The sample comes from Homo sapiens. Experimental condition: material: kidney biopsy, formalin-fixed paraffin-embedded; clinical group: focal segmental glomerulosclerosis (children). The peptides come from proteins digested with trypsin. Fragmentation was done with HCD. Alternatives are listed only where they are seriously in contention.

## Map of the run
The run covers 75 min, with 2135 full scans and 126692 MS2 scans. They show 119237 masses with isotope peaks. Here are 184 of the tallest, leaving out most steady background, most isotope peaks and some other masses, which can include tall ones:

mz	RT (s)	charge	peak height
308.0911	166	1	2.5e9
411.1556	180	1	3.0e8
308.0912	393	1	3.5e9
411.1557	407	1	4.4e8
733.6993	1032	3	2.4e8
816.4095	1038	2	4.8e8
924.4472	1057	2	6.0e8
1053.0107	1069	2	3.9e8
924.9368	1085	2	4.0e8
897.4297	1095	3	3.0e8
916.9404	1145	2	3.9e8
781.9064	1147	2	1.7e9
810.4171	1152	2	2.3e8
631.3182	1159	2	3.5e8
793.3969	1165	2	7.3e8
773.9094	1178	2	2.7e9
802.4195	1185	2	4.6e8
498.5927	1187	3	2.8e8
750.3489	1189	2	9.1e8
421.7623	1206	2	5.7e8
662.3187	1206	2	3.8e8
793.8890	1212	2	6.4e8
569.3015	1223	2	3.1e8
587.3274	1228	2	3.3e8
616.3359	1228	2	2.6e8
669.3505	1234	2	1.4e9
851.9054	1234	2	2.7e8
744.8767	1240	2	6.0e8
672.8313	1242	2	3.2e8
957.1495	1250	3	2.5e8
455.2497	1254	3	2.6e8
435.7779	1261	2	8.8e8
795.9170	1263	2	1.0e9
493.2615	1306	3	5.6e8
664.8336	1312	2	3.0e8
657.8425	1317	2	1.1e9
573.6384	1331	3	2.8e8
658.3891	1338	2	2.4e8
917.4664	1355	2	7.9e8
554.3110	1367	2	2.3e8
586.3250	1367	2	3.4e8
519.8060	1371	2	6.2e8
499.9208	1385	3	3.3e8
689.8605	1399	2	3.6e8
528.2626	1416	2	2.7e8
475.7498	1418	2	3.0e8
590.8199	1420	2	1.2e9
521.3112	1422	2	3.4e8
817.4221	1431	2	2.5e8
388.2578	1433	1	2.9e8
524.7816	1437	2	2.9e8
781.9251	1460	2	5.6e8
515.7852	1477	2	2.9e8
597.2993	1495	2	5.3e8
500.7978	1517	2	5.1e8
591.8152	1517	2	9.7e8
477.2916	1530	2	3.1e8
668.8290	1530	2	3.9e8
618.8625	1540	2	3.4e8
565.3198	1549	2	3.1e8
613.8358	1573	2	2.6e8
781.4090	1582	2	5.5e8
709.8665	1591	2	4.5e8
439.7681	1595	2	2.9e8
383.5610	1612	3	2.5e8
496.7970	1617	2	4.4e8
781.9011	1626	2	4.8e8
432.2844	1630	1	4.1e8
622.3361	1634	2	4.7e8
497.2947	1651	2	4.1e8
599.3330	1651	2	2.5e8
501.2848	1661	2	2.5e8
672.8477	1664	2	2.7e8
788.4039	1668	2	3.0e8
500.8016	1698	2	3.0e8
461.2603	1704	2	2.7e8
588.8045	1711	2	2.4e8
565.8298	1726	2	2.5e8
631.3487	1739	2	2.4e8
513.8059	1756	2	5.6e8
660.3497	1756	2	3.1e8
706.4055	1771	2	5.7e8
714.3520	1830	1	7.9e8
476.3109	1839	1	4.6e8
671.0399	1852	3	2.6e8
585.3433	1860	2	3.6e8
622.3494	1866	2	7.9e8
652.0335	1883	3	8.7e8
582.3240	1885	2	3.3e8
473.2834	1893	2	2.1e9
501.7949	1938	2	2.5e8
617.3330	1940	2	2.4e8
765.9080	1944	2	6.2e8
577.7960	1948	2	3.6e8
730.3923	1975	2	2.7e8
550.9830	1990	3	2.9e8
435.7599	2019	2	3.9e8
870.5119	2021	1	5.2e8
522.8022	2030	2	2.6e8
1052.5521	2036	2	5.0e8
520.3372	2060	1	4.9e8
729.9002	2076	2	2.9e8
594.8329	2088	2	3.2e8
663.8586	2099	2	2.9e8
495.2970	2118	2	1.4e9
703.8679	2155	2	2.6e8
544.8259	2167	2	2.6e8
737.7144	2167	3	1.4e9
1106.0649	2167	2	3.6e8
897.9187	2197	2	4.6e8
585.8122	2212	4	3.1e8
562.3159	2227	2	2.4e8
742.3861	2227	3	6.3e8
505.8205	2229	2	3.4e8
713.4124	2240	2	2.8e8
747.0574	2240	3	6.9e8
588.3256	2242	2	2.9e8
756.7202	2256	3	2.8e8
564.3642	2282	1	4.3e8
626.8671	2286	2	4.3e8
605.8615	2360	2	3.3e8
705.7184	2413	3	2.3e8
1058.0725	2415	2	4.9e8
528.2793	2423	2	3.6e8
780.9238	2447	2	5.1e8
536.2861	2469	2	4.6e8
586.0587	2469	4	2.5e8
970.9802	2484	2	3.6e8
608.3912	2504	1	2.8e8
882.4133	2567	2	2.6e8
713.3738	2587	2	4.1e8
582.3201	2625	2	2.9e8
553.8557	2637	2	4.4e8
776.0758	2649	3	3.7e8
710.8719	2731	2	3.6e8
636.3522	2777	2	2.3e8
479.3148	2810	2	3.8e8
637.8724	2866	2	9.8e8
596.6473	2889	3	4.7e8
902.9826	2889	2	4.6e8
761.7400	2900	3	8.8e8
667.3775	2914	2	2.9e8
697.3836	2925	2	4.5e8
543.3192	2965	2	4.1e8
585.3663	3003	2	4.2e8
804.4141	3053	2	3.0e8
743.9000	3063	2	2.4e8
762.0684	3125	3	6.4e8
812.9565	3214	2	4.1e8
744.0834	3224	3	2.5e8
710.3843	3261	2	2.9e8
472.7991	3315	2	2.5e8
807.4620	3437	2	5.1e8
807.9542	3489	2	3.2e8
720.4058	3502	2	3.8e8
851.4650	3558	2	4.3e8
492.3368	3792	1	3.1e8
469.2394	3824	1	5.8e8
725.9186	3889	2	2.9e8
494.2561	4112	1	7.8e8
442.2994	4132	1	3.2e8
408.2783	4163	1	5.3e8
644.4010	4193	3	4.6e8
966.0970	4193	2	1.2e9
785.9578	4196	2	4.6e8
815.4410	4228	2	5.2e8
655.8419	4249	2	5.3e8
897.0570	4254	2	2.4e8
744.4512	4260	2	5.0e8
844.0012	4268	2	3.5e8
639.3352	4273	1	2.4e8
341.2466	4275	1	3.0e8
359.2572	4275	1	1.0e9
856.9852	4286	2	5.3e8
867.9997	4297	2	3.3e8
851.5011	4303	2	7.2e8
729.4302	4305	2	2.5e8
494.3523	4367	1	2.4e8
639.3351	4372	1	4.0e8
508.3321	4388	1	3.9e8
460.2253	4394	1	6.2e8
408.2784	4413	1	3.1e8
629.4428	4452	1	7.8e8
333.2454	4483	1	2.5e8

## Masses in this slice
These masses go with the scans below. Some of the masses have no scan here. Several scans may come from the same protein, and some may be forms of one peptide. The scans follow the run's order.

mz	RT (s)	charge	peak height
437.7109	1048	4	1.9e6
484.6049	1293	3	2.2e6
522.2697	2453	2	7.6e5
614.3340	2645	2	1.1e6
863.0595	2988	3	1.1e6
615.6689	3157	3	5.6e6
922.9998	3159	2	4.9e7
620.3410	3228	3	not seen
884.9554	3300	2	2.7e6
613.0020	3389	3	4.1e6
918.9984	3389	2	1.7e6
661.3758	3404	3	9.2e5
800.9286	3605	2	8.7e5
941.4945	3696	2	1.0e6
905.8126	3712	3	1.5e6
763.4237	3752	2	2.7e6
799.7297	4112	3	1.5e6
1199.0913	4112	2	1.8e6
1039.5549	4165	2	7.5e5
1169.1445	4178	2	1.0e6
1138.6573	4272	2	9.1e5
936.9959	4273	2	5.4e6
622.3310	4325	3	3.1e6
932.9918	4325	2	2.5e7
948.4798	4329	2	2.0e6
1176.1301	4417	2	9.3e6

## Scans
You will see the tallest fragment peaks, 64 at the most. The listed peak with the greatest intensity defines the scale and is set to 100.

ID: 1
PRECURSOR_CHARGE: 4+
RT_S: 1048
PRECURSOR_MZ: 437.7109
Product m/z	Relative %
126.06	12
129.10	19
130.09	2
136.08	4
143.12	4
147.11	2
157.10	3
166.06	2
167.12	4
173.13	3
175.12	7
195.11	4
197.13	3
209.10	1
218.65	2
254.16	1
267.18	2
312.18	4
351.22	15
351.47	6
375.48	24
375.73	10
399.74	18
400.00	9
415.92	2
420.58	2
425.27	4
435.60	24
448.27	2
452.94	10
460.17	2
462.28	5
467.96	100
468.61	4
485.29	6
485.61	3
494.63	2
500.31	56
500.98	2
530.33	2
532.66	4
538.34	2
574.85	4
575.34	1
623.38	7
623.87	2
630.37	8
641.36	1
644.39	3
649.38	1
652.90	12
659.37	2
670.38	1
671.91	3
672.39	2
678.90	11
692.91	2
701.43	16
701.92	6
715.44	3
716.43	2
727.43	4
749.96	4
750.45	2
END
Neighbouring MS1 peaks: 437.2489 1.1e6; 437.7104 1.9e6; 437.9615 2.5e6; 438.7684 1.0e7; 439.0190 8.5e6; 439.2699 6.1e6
Peak identities: none made
Candidates: unassigned

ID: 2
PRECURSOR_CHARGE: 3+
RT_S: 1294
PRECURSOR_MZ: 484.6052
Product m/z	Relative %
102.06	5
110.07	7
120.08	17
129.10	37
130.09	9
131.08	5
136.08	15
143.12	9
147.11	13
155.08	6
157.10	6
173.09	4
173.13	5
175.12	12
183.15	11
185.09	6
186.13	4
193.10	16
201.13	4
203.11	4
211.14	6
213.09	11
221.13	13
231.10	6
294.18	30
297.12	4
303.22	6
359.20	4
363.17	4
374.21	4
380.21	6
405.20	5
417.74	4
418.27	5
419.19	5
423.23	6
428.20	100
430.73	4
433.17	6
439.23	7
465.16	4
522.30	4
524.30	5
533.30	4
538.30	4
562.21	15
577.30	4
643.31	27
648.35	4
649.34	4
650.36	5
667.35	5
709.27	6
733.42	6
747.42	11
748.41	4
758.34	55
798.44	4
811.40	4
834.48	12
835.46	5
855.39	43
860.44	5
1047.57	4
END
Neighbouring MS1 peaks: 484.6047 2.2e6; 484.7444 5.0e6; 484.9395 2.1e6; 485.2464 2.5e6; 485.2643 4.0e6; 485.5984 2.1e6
Peak identities: 175.12 -> y1, 303.22 -> y2, 533.30 -> y4, 733.42 -> y6, 834.48 -> y7, 417.74 -> y7^2+, 1047.57 -> y9, 524.30 -> y9^2+, 648.35 -> y11^2+, 157.10 -> b2, 129.10 -> a2, 120.08 -> imm F
Candidates: {"GVTFNVTTVD[Methyl]TKR": "very weak", "GVTFNVTTVDTK[Methyl]R": "very weak"}
Too few site-determining ions to place the modification firmly.

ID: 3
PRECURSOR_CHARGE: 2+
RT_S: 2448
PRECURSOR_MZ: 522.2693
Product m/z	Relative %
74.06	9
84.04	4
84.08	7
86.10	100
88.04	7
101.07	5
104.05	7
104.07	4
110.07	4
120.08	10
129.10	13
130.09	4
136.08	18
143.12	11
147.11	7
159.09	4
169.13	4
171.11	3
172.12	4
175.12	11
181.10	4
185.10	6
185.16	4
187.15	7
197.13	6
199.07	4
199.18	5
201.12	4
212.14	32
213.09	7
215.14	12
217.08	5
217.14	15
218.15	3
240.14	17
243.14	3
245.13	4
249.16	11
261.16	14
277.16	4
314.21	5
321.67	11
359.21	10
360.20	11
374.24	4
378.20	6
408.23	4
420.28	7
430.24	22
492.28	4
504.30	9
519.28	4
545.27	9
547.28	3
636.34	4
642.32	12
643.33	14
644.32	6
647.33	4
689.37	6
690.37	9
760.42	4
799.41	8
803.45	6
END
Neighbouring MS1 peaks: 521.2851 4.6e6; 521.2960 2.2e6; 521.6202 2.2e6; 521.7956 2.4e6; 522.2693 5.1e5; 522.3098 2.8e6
Peak identities: 147.11 -> y1, 261.16 -> y3, 408.23 -> y4, 636.34 -> y6, 799.41 -> y7, 245.13 -> b2, 129.10 -> y1-H2O, 130.09 -> y1-NH3, 217.14 -> a2, 84.08 -> imm K-NH3, 86.10 -> imm L/I, 88.04 -> imm D, 104.05 -> imm M, 120.08 -> imm F, 136.08 -> imm Y
Candidates: {"MLYLDFGGK": "very strong"}
Probably mixed in: LYTLVLTDPDAPSR (3+), giving 175.12 -> y1, 277.16 -> b2, 359.21 -> y3, 378.20 -> b3, 430.24 -> y4, 545.27 -> y5, 642.32 -> y6

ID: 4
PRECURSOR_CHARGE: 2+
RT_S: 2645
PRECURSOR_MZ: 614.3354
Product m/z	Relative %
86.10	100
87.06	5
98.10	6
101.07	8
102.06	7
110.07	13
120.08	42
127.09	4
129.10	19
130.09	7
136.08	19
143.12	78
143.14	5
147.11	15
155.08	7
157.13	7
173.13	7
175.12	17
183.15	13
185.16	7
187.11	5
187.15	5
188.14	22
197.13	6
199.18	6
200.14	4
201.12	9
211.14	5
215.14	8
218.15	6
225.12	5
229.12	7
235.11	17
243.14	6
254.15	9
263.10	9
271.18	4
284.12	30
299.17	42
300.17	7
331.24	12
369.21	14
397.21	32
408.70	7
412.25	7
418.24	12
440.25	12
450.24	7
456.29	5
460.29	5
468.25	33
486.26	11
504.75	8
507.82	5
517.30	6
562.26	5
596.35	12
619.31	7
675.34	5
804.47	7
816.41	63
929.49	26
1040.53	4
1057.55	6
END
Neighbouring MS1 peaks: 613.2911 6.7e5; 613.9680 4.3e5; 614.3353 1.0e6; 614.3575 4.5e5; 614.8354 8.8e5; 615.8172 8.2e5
Peak identities: 175.12 -> y1, 418.24 -> y4, 816.41 -> y7, 408.70 -> y7^2+, 929.49 -> y8, 1057.55 -> y9, 299.17 -> b2, 1040.53 -> y9-NH3, 143.12 -> a1, 271.18 -> a2, 183.15 -> int LP-CO, 187.11 -> int SV, 211.14 -> int LP, 86.10 -> imm L/I, 101.07 -> imm Q
Candidates: {"[Carbamidomethyl]-IQLPWDSVGR": "strong"}

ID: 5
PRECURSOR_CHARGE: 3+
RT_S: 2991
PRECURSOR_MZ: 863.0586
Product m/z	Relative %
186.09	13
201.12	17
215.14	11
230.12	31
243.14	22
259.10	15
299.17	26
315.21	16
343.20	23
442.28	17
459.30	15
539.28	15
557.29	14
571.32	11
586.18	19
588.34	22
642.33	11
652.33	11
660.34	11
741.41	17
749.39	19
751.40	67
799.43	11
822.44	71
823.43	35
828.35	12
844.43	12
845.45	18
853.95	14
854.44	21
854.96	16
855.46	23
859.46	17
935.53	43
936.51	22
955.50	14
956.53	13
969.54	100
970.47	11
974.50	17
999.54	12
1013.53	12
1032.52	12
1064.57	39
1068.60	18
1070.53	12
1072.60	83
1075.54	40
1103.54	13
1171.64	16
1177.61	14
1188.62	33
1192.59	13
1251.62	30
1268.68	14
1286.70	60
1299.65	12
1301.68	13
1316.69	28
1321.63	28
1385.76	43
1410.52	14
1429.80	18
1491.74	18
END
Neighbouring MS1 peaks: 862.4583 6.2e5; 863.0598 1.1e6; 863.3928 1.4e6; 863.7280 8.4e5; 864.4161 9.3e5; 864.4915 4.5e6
Peak identities: 459.30 -> y4, 588.34 -> y5, 751.40 -> y6, 822.44 -> y7, 935.53 -> y8, 1064.57 -> y9, 259.10 -> b2, 1410.52 -> b12, 215.14 -> y2-NH3, 442.28 -> y4-NH3, 571.32 -> y5-NH3, 299.17 -> int QVA
Candidates: {"EEFASTC[Carbamidomethyl]PDDEEIELAYEQVAK[Methyl]": "very weak"}

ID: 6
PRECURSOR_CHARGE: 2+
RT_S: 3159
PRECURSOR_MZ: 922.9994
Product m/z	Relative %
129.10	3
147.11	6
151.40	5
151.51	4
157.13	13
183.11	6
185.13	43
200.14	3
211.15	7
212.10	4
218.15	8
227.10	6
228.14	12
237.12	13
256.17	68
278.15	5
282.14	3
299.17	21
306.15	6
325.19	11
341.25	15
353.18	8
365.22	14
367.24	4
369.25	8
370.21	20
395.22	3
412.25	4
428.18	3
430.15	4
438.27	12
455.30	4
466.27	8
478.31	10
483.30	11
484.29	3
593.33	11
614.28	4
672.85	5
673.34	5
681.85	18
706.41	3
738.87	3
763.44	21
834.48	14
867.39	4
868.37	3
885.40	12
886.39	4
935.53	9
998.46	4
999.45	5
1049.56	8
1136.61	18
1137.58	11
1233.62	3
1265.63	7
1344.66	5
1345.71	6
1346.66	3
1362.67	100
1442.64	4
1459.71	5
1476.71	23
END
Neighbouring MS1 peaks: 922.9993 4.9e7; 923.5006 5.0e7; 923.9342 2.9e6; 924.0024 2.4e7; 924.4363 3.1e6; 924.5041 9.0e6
Peak identities: 147.11 -> y1, 218.15 -> y2, 365.22 -> y3, 478.31 -> y4, 593.33 -> y5, 706.41 -> y6, 763.44 -> y7, 834.48 -> y8, 935.53 -> y9, 1049.56 -> y10, 1136.61 -> y11, 1265.63 -> y12, 1362.67 -> y13, 681.85 -> y13^2+, 1476.71 -> y14, 738.87 -> y14^2+, 185.13 -> b2, 256.17 -> b3, 369.25 -> b4, 483.30 -> b5, 129.10 -> y1-H2O, 200.14 -> y2-H2O, 672.85 -> y13-H2O^2+, 673.34 -> y13-NH3^2+, 1459.71 -> y14-NH3, 466.27 -> b5-NH3, 157.13 -> a2, 341.25 -> a4, 455.30 -> a5, 212.10 -> int NP, 227.10 -> int PE, 228.14 -> int LN, 299.17 -> int ALN, 325.19 -> int LNP, 370.21 -> int AALN, 428.18 -> int NPES
Candidates: {"LAALNPESNTAGLDIFAK": "very strong"}

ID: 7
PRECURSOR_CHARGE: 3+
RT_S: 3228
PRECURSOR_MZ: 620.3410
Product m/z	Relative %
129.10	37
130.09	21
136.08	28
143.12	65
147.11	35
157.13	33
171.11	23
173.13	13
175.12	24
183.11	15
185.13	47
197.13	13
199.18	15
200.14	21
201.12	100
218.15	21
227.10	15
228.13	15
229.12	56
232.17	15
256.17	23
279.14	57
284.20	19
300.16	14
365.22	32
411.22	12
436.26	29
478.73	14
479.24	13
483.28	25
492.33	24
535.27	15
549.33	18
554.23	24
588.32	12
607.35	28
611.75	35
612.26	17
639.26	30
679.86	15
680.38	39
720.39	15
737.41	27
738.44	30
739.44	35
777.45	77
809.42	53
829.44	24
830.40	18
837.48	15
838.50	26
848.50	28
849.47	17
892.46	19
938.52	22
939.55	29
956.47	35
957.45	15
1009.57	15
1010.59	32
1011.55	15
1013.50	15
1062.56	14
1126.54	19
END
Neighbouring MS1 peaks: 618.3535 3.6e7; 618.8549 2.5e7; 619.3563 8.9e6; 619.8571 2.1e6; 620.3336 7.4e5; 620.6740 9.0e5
Peak identities: none made
Candidates: unassigned

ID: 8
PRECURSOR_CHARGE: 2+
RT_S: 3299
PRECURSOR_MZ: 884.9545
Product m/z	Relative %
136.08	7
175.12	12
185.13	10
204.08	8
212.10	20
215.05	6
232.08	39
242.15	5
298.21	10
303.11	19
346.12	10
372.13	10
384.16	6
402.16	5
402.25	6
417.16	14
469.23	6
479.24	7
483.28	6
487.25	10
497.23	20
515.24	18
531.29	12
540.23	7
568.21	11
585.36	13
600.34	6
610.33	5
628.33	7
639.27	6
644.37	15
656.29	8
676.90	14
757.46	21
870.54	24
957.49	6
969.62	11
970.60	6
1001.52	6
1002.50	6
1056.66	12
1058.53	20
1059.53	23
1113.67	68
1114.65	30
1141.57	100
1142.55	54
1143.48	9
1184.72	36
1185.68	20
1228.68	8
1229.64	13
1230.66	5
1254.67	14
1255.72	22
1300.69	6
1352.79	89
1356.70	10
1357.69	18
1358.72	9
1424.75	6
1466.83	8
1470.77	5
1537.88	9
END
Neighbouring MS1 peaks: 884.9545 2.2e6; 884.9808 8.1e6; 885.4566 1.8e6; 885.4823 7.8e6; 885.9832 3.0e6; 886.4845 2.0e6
Peak identities: none made
Candidates: unknown

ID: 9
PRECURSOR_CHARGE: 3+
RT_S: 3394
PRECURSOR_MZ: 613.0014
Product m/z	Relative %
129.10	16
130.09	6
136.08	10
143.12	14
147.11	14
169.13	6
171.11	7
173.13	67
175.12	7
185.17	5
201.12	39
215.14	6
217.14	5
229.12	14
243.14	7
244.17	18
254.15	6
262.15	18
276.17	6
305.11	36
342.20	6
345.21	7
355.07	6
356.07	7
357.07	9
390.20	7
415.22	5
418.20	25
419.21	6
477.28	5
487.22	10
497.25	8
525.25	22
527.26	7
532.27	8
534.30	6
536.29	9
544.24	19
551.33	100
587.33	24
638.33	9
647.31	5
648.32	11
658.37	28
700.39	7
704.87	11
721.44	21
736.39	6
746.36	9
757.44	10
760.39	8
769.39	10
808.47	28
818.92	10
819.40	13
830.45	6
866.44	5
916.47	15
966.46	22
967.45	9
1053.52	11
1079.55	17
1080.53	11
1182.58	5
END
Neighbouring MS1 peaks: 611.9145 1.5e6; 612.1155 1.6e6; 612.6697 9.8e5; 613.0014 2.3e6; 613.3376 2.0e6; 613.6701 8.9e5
Peak identities: 147.11 -> y1, 532.27 -> y4, 647.31 -> y5, 746.36 -> y6, 916.47 -> y8, 1053.52 -> y9, 527.26 -> y9^2+, 1182.58 -> y10, 648.32 -> y11^2+, 704.87 -> y12^2+, 769.39 -> y13^2+, 818.92 -> y14^2+, 201.12 -> b2, 129.10 -> y1-H2O, 130.09 -> y1-NH3, 760.39 -> y13-H2O^2+, 173.13 -> a2, 342.20 -> int LVE
Candidates: {"SLVEIIEHGLVDEQQK": "very strong"}

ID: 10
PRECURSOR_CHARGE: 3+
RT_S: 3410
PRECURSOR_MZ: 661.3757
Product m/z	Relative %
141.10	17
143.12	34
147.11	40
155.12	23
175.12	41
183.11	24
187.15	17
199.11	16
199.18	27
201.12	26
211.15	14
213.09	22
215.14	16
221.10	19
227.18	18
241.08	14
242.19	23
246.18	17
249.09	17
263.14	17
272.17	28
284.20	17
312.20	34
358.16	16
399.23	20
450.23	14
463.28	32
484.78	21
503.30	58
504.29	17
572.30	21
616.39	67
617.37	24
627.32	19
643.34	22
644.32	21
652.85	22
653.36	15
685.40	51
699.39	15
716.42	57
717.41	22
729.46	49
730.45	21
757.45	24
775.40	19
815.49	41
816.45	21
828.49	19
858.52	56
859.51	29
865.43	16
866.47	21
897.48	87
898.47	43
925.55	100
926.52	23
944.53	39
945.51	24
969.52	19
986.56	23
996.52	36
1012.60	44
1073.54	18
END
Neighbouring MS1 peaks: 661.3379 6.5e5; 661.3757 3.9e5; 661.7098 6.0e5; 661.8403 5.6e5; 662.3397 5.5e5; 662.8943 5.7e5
Peak identities: 175.12 -> y1, 503.30 -> y4, 616.39 -> y5, 729.46 -> y6, 858.52 -> y7, 986.56 -> y8, 572.30 -> b5, 685.40 -> b6, 897.48 -> b8, 996.52 -> b9, 627.32 -> b11^2+, 969.52 -> y8-NH3, 484.78 -> y8-H2O^2+
Candidates: {"NSLK[Methyl]DLPDVQELITQVR": "moderate", "NSLKD[Methyl]LPDVQELITQVR": "very weak"}
Too few site-determining ions to place the modification firmly.

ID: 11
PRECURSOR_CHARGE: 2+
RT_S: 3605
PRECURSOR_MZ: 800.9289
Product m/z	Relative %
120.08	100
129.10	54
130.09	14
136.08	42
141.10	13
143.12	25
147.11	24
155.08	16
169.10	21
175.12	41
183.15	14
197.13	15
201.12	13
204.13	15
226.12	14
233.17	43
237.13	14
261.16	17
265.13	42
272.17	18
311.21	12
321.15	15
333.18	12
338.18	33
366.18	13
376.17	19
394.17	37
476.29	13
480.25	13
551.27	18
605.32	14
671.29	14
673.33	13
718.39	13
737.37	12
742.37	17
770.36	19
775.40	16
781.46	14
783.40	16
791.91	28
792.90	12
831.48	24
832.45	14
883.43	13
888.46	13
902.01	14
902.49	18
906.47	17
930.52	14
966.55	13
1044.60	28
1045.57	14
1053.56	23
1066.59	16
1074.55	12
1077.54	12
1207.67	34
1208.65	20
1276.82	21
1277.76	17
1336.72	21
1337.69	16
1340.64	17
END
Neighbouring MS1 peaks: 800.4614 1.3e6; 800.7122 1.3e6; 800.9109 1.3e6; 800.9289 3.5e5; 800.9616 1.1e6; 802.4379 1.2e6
Peak identities: 175.12 -> y1, 476.29 -> y4, 605.32 -> y5, 831.48 -> y7, 1044.60 -> y9, 1207.67 -> y10, 1336.72 -> y11, 737.37 -> y12^2+, 265.13 -> b2, 394.17 -> b3, 671.29 -> b5, 770.36 -> b6, 883.43 -> b7, 237.13 -> a2, 366.18 -> a3, 791.91 -> prec-H2O^2+, 136.08 -> imm Y
Candidates: {"[Formyl]-VHEYNVLLETLSR": "strong"}

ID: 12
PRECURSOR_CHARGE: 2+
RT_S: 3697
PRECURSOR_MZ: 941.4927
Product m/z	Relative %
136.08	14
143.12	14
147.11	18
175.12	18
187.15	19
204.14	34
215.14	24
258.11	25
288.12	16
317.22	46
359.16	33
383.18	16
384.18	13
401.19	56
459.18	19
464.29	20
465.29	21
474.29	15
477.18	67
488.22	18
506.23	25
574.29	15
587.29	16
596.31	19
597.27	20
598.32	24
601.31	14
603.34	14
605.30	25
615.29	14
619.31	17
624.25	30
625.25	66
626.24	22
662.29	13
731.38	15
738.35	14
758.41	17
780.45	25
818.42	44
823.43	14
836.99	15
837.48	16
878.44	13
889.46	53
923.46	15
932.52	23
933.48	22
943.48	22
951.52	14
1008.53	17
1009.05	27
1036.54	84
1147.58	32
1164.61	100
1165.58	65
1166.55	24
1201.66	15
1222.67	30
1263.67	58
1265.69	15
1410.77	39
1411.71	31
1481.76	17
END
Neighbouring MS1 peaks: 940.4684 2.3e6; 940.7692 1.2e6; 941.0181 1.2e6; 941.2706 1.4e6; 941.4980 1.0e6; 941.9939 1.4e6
Peak identities: 147.11 -> y1, 474.29 -> y4, 603.34 -> y5, 818.42 -> y7, 889.46 -> y8, 1036.54 -> y9, 1164.61 -> y10, 1263.67 -> y11, 1481.76 -> y13, 215.14 -> b2, 619.31 -> b6, 1147.58 -> y10-NH3, 574.29 -> y10-NH3^2+, 601.31 -> b6-H2O, 187.15 -> a2, 288.12 -> int TGE, 359.16 -> int TGEA
Candidates: {"ITGEAFVQFASQELAE[Methyl]K": "moderate", "ITGEAFVQFASQELAEK[Methyl]": "very weak"}
Too few site-determining ions to place the modification firmly.

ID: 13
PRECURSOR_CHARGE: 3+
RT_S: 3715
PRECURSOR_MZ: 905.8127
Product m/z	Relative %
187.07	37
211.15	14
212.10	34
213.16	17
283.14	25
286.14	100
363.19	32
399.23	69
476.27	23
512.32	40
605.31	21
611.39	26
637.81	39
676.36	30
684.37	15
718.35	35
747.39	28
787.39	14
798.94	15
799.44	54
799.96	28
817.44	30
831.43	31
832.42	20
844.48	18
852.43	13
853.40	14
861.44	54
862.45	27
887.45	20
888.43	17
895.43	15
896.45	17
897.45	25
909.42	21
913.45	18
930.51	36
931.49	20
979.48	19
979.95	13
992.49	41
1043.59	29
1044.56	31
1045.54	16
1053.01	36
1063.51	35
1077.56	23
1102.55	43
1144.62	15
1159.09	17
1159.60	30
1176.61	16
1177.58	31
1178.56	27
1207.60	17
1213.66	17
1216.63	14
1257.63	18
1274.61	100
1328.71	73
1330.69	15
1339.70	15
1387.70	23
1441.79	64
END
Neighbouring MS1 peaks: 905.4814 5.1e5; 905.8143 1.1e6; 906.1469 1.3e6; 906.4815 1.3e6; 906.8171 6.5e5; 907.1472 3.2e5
Peak identities: 363.19 -> y3, 476.27 -> y4, 605.31 -> y5, 676.36 -> y6, 747.39 -> y7, 861.44 -> y8, 992.49 -> y9, 1063.51 -> y10, 1274.61 -> y12, 637.81 -> y12^2+, 1387.70 -> y13, 979.48 -> y18^2+, 1053.01 -> y19^2+, 1102.55 -> y20^2+, 1159.09 -> y21^2+, 187.07 -> b2, 286.14 -> b3, 399.23 -> b4, 512.32 -> b5, 611.39 -> b6, 1328.71 -> b12, 1441.79 -> b13, 211.15 -> int LP, 212.10 -> int PN, 213.16 -> int VL, 283.14 -> int PNA
Candidates: {"DAVLLVFANK[Methyl]QDLPNAMNAAEITDK": "moderate", "DAVLLVFANKQD[Methyl]LPNAMNAAEITDK": "very weak"}
Too few site-determining ions to place the modification firmly.

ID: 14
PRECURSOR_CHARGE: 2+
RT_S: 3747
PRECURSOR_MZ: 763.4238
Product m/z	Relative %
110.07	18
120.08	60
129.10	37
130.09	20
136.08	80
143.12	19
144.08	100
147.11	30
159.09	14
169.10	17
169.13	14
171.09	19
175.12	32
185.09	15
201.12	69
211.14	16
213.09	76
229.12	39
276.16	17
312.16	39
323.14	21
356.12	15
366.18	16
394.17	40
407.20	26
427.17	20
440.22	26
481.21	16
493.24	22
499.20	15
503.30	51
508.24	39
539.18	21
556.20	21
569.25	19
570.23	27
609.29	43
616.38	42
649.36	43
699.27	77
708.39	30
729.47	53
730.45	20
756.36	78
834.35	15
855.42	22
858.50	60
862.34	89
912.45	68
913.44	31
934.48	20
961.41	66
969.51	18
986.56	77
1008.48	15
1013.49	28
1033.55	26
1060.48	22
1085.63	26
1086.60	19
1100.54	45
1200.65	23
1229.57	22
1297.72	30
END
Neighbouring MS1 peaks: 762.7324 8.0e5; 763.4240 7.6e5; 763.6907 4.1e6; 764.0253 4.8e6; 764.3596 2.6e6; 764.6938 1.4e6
Peak identities: 175.12 -> y1, 503.30 -> y4, 616.38 -> y5, 729.47 -> y6, 858.50 -> y7, 986.56 -> y8, 1085.63 -> y9, 1200.65 -> y10, 1297.72 -> y11, 649.36 -> y11^2+, 229.12 -> b2, 201.12 -> a2, 312.16 -> int PDV, 569.25 -> int PDVQE
Candidates: {"DLPDVQELITQVR": "very strong"}

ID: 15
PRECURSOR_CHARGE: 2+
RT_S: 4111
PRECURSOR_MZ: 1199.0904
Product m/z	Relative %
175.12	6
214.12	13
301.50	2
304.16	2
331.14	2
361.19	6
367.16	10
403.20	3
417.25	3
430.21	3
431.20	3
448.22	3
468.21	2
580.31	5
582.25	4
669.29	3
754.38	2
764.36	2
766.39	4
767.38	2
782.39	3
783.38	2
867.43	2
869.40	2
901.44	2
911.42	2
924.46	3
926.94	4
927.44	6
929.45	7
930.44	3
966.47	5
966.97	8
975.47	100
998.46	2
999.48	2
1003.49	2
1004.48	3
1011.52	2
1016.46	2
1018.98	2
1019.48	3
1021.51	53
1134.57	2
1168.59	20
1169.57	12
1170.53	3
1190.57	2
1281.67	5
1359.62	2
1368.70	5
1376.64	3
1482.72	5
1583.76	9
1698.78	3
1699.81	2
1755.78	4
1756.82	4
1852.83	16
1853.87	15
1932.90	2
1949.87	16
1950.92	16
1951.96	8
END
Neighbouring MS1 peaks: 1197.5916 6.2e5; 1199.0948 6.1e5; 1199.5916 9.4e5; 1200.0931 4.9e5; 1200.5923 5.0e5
Peak identities: 175.12 -> y1, 304.16 -> y2, 417.25 -> y3, 580.31 -> y4, 766.39 -> y5, 867.43 -> y6, 924.46 -> y7, 1021.51 -> y8, 1168.59 -> y9, 1281.67 -> y10, 1368.70 -> y11, 1482.72 -> y12, 1583.76 -> y13, 1698.78 -> y14, 926.94 -> y16^2+, 975.47 -> y17^2+, 1018.98 -> y18^2+, 214.12 -> b2, 361.19 -> b3, 448.22 -> b4, 1376.64 -> b13, 1003.49 -> y8-H2O, 1004.48 -> y8-NH3, 783.38 -> y13-H2O^2+, 869.40 -> y15-H2O^2+, 1932.90 -> y17-NH3, 966.47 -> y17-H2O^2+, 966.97 -> y17-NH3^2+, 430.21 -> b4-H2O, 431.20 -> b4-NH3, 1359.62 -> b13-NH3, 1190.57 -> prec-NH3^2+, 367.16 -> int PPGD, 403.20 -> int FPGT, 468.21 -> int PPGDT, 582.25 -> int PPGDTN, 927.44 -> y16^2+ 13C, 1019.48 -> y18^2+ 13C
Candidates: {"VNFSPPGDTNSLFPGTWYLER": "very strong"}

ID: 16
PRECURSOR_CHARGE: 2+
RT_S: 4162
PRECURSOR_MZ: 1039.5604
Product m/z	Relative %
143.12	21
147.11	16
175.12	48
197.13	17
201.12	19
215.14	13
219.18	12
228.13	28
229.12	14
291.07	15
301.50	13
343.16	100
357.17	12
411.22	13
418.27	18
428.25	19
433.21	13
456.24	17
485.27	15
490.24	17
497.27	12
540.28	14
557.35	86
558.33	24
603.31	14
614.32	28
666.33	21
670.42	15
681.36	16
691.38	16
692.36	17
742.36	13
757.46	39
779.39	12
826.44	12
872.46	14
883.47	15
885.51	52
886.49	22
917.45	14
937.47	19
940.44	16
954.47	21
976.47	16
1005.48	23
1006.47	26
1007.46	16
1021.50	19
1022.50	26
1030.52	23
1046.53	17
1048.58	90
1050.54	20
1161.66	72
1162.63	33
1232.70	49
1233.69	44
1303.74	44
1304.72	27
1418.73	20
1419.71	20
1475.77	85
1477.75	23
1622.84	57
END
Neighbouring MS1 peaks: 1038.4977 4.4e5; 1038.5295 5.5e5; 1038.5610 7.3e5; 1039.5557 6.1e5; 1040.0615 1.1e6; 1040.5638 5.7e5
Peak identities: 175.12 -> y1, 557.35 -> y5, 670.42 -> y6, 757.46 -> y7, 885.51 -> y8, 1048.58 -> y9, 1161.66 -> y10, 1232.70 -> y11, 1303.74 -> y12, 1475.77 -> y14, 1622.84 -> y15, 228.13 -> b2, 343.16 -> b3, 456.24 -> b4, 603.31 -> b5, 917.45 -> b9, 1030.52 -> b10, 428.25 -> a4, 197.13 -> int TL-H2O, 201.12 -> int SL, 215.14 -> int TL, 433.21 -> int DLFG
Candidates: {"LNDLFGDAALYQSLPTLAR": "very strong"}

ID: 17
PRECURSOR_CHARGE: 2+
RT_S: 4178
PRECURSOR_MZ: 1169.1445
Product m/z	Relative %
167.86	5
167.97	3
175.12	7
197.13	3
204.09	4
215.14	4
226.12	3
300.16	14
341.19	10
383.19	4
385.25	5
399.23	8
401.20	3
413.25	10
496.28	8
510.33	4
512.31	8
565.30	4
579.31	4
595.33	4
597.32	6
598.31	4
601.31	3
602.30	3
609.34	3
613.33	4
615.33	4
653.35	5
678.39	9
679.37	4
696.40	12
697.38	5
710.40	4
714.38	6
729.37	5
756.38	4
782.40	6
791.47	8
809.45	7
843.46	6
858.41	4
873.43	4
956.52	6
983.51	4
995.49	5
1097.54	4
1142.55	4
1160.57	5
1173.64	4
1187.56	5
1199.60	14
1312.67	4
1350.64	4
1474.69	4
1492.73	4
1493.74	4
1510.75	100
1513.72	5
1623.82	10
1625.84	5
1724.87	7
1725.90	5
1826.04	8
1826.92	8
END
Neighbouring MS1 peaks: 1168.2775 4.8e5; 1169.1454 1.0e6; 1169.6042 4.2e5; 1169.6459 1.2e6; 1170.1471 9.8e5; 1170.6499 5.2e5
Peak identities: 653.35 -> y5, 782.40 -> y6, 995.49 -> y8, 1142.55 -> y9, 1199.60 -> y10, 1312.67 -> y11, 1510.75 -> y13, 1724.87 -> y15, 300.16 -> b3, 512.31 -> b5, 1493.74 -> y13-NH3, 595.33 -> b6-H2O, 696.40 -> b7-H2O
Candidates: {"LGEIVTTIPTIGFNVETVE[Methyl]YK": "very weak", "LGEIVTTIPTIGFNVETVEYK[Methyl]": "very weak"}
Too few site-determining ions to place the modification firmly.

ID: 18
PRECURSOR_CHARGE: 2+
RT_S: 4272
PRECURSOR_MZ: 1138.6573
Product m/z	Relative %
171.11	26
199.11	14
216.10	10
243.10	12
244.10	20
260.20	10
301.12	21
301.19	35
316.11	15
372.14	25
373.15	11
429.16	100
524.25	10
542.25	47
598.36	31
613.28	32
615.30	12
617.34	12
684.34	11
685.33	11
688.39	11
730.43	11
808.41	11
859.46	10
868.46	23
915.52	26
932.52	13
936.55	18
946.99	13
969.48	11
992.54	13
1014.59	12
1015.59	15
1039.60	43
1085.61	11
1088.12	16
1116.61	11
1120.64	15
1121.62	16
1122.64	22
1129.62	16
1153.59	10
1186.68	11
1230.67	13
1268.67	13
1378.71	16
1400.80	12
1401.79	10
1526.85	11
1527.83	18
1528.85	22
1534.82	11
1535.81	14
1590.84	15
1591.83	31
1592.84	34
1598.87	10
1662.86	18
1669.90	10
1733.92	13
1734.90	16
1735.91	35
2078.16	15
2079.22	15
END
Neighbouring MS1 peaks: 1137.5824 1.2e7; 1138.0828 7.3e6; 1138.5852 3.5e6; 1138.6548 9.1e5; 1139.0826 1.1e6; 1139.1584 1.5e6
Peak identities: 688.39 -> y7, 915.52 -> y10, 1014.59 -> y11, 1085.61 -> y12, 1186.68 -> y13, 1400.80 -> y15, 1528.85 -> y16, 2078.16 -> y21, 1039.60 -> y21^2+, 1088.12 -> y22^2+, 199.11 -> b2, 617.34 -> b6-H2O, 730.43 -> b7-H2O, 859.46 -> b8-NH3, 1401.79 -> b14-NH3, 171.11 -> a2, 1129.62 -> prec-H2O^2+, 1015.59 -> y11 13C
Candidates: {"TPPPELLQTLTAVGGIGQLTAAK": "strong"}

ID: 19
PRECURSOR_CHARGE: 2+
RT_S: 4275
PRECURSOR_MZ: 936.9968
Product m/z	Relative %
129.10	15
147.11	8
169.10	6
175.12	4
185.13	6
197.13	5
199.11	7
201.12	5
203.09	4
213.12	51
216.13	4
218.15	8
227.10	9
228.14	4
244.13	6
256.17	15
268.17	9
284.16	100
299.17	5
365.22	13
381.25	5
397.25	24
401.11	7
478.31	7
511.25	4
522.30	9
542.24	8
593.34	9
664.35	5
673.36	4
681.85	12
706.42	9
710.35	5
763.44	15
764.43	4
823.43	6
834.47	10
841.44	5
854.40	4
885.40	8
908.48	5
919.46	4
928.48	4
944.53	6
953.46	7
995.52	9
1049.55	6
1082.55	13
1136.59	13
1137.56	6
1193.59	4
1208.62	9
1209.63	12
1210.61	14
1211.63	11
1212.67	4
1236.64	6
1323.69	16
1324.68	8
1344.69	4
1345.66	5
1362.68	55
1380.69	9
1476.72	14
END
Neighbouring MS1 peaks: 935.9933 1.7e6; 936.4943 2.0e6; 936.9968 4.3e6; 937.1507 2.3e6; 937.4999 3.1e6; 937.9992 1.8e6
Relative to scan 6, the neutral mass is about 27.99 Da heavier. Recurring here: scan 6's y6, y7, y8, y10, y11, y13, y13^2+ and y14. Shifted by that mass: scan 6's b2 to 213.12, b3 to 284.16, b4 to 397.25.
Peak identities: 147.11 -> y1, 218.15 -> y2, 365.22 -> y3, 478.31 -> y4, 593.34 -> y5, 706.42 -> y6, 763.44 -> y7, 834.47 -> y8, 1049.55 -> y10, 1136.59 -> y11, 1362.68 -> y13, 681.85 -> y13^2+, 1476.72 -> y14, 213.12 -> b2, 284.16 -> b3, 397.25 -> b4, 129.10 -> y1-H2O, 201.12 -> y2-NH3, 1344.69 -> y13-H2O, 1345.66 -> y13-NH3, 185.13 -> a2, 256.17 -> a3, 928.48 -> prec-NH3^2+, 199.11 -> int PE-CO, 227.10 -> int PE, 228.14 -> int LN, 299.17 -> int ALN
Candidates: {"[Formyl]-LAALNPESNTAGLDIFAK": "strong"}

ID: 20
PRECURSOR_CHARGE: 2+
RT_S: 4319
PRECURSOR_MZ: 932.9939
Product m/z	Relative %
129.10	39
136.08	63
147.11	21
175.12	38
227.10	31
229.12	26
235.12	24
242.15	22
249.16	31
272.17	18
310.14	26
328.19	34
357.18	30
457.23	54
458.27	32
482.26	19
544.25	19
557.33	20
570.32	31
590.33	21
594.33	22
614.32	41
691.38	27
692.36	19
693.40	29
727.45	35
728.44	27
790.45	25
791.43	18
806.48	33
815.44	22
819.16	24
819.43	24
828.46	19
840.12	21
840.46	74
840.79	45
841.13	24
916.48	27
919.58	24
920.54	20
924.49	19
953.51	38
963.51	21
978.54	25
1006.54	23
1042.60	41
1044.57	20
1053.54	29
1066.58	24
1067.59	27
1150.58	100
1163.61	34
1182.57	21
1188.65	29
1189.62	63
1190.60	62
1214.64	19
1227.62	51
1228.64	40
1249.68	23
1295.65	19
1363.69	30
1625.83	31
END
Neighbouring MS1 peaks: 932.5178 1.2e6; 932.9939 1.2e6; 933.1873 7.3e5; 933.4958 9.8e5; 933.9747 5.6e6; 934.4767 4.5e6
Peak identities: 147.11 -> y1, 916.48 -> y8, 1053.54 -> y9, 1182.57 -> y10, 1295.65 -> y11, 229.12 -> b2, 328.19 -> b3, 457.23 -> b4, 570.32 -> b5, 129.10 -> y1-H2O, 924.49 -> prec-NH3^2+
Candidates: {"[Formyl]-SLVEIIEHGLVDEQQK": "very weak"}

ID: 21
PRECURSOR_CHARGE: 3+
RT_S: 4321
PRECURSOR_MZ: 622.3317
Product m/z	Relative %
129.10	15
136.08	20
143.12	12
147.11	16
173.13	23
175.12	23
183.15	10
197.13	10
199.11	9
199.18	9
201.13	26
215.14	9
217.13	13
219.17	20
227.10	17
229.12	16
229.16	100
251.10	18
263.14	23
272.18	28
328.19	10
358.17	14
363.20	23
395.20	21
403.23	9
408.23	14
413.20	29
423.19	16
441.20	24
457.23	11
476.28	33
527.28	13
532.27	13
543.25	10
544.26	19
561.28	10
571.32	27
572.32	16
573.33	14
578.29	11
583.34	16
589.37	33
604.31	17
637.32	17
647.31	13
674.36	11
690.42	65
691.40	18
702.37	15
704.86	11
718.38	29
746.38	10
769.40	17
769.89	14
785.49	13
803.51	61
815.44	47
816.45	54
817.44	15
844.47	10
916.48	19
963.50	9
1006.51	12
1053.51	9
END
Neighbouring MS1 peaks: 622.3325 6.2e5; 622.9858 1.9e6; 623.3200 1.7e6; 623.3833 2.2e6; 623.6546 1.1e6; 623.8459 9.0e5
Compared with scan 9, the neutral mass is about 27.99 Da heavier. The peaks in common include scan 9's y1, y4, y5, y6, y8, y9^2+, y12^2+ and y13^2+. Shifted by that mass: that scan's b2 to 229.12.
Peak identities: 147.11 -> y1, 403.23 -> y3, 532.27 -> y4, 647.31 -> y5, 746.38 -> y6, 916.48 -> y8, 527.28 -> y9^2+, 704.86 -> y12^2+, 769.40 -> y13^2+, 229.12 -> b2, 328.19 -> b3, 457.23 -> b4, 1006.51 -> b9, 129.10 -> y1-H2O, 201.13 -> a2
Candidates: {"[Formyl]-SLVEIIEHGLVDEQQK": "moderate"}

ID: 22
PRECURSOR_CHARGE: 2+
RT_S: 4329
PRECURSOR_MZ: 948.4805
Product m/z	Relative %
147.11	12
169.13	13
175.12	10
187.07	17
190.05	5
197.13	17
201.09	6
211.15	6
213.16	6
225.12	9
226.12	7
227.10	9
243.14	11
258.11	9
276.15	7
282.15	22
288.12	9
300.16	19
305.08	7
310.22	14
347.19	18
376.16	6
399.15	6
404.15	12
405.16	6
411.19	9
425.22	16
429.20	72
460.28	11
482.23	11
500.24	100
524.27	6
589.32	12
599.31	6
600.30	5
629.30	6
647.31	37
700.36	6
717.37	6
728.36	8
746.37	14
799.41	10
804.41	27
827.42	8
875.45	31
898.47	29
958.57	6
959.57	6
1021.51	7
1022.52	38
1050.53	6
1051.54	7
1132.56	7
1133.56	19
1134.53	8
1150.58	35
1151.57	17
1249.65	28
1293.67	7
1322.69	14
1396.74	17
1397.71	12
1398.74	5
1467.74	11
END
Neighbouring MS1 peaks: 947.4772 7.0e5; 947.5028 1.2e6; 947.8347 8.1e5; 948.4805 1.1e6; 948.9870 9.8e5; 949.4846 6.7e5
Peak identities: 147.11 -> y1, 276.15 -> y2, 347.19 -> y3, 460.28 -> y4, 589.32 -> y5, 717.37 -> y6, 804.41 -> y7, 875.45 -> y8, 1022.52 -> y9, 1150.58 -> y10, 1249.65 -> y11, 1396.74 -> y12, 1467.74 -> y13, 827.42 -> y15^2+, 243.14 -> b2, 300.16 -> b3, 429.20 -> b4, 500.24 -> b5, 647.31 -> b6, 746.37 -> b7, 1021.51 -> b9, 700.36 -> y6-NH3, 1132.56 -> y10-H2O, 1133.56 -> y10-NH3, 225.12 -> b2-H2O, 282.15 -> b3-H2O, 411.19 -> b4-H2O, 482.23 -> b5-H2O, 629.30 -> b6-H2O, 728.36 -> b7-H2O, 187.07 -> int GE, 201.09 -> int EA, 258.11 -> int QE, 288.12 -> int TGE
Candidates: {"[Formyl]-ITGEAFVQFASQELAEK": "strong"}

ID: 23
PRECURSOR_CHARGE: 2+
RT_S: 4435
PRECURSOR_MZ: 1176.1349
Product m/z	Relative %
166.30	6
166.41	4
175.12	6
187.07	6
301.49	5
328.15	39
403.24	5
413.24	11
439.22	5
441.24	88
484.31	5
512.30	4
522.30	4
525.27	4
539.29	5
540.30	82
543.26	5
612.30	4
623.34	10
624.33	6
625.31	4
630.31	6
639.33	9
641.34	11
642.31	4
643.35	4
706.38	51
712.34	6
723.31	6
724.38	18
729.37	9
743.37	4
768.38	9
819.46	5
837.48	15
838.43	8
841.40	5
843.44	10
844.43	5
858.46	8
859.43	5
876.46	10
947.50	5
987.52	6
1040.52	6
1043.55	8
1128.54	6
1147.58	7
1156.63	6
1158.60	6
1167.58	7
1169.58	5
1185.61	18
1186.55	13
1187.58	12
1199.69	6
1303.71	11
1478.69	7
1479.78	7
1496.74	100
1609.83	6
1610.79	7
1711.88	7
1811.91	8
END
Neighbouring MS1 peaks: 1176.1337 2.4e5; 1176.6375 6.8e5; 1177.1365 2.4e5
Peak identities: 439.22 -> y3, 639.33 -> y5, 768.38 -> y6, 1128.54 -> y9, 1496.74 -> y13, 1609.83 -> y14, 1811.91 -> y16, 328.15 -> b3, 441.24 -> b4, 540.30 -> b5, 641.34 -> b6, 1167.58 -> y10-H2O, 947.50 -> y17-NH3^2+, 522.30 -> b5-H2O, 623.34 -> b6-H2O, 724.38 -> b7-H2O, 837.48 -> b8-H2O, 413.24 -> a4
Candidates: {"[Formyl]-LGEIVTTIPTIGFNVETVEYK": "strong"}

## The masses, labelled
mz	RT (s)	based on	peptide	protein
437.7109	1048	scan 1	unknown	-
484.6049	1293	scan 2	GVTFNVTTVD[Methyl]TKR (only a guess)	CLIC1, if the peptide is right
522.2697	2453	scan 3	MLYLDFGGK	SNTB1
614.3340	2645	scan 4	[Carbamidomethyl]-IQLPWDSVGR	HMGCS2
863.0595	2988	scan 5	EEFASTC[Carbamidomethyl]PDDEEIELAYEQVAK[Methyl] (only a guess)	CLIC1, if the peptide is right
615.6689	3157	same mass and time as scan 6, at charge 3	LAALNPESNTAGLDIFAK	CLIC1
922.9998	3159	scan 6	LAALNPESNTAGLDIFAK	CLIC1
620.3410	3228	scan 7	unknown	-
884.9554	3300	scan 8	unknown	-
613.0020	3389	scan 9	SLVEIIEHGLVDEQQK	SF3B1
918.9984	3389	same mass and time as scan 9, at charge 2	SLVEIIEHGLVDEQQK	SF3B1
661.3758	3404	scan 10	NSLK[Methyl]DLPDVQELITQVR (site uncertain)	SRP68
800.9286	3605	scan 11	[Formyl]-VHEYNVLLETLSR	LRPAP1
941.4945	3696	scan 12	ITGEAFVQFASQELAE[Methyl]K (uncertain)	HNRNPF, if the peptide is right
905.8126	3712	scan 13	DAVLLVFANK[Methyl]QDLPNAMNAAEITDK (site uncertain)	ARF1 (or a close relative)
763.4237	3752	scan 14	DLPDVQELITQVR	SRP68
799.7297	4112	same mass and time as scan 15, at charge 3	VNFSPPGDTNSLFPGTWYLER	HMGCS2
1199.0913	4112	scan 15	VNFSPPGDTNSLFPGTWYLER	HMGCS2
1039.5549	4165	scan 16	LNDLFGDAALYQSLPTLAR	HTT
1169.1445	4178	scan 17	LGEIVTTIPTIGFNVETVE[Methyl]YK (only a guess)	ARF1 (or a close relative), if the peptide is right
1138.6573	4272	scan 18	TPPPELLQTLTAVGGIGQLTAAK	HTT
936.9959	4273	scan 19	[Formyl]-LAALNPESNTAGLDIFAK	CLIC1
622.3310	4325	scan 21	[Formyl]-SLVEIIEHGLVDEQQK (uncertain)	SF3B1, if the peptide is right
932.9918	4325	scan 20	[Formyl]-SLVEIIEHGLVDEQQK (only a guess)	SF3B1, if the peptide is right
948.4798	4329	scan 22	[Formyl]-ITGEAFVQFASQELAEK	HNRNPF
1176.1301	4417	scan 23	[Formyl]-LGEIVTTIPTIGFNVETVEYK	ARF1 (or a close relative)

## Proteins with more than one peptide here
- Scans 4 and 15: 2 peptides of Hydroxymethylglutaryl-CoA synthase, mitochondrial (HMGCS2, P54868). These scans cover residues 117-126 and 474-494 of its 508 residues.
- Scans 10 and 14: 2 peptides of Signal recognition particle subunit SRP68 (SRP68, Q9UHB9). These scans cover residues 505-521 of its 627 residues.
- Scans 13 and 23: 2 peptides of ADP-ribosylation factor 1 (ARF1, P84077). These scans cover residues 39-59 and 118-142 of its 181 residues. Each could also come from a close relative. Scan 17 may belong here too.
- Scans 16 and 18: 2 peptides of Huntingtin (HTT, P42858). These scans cover residues 386-408 and 2205-2223 of its 3142 residues.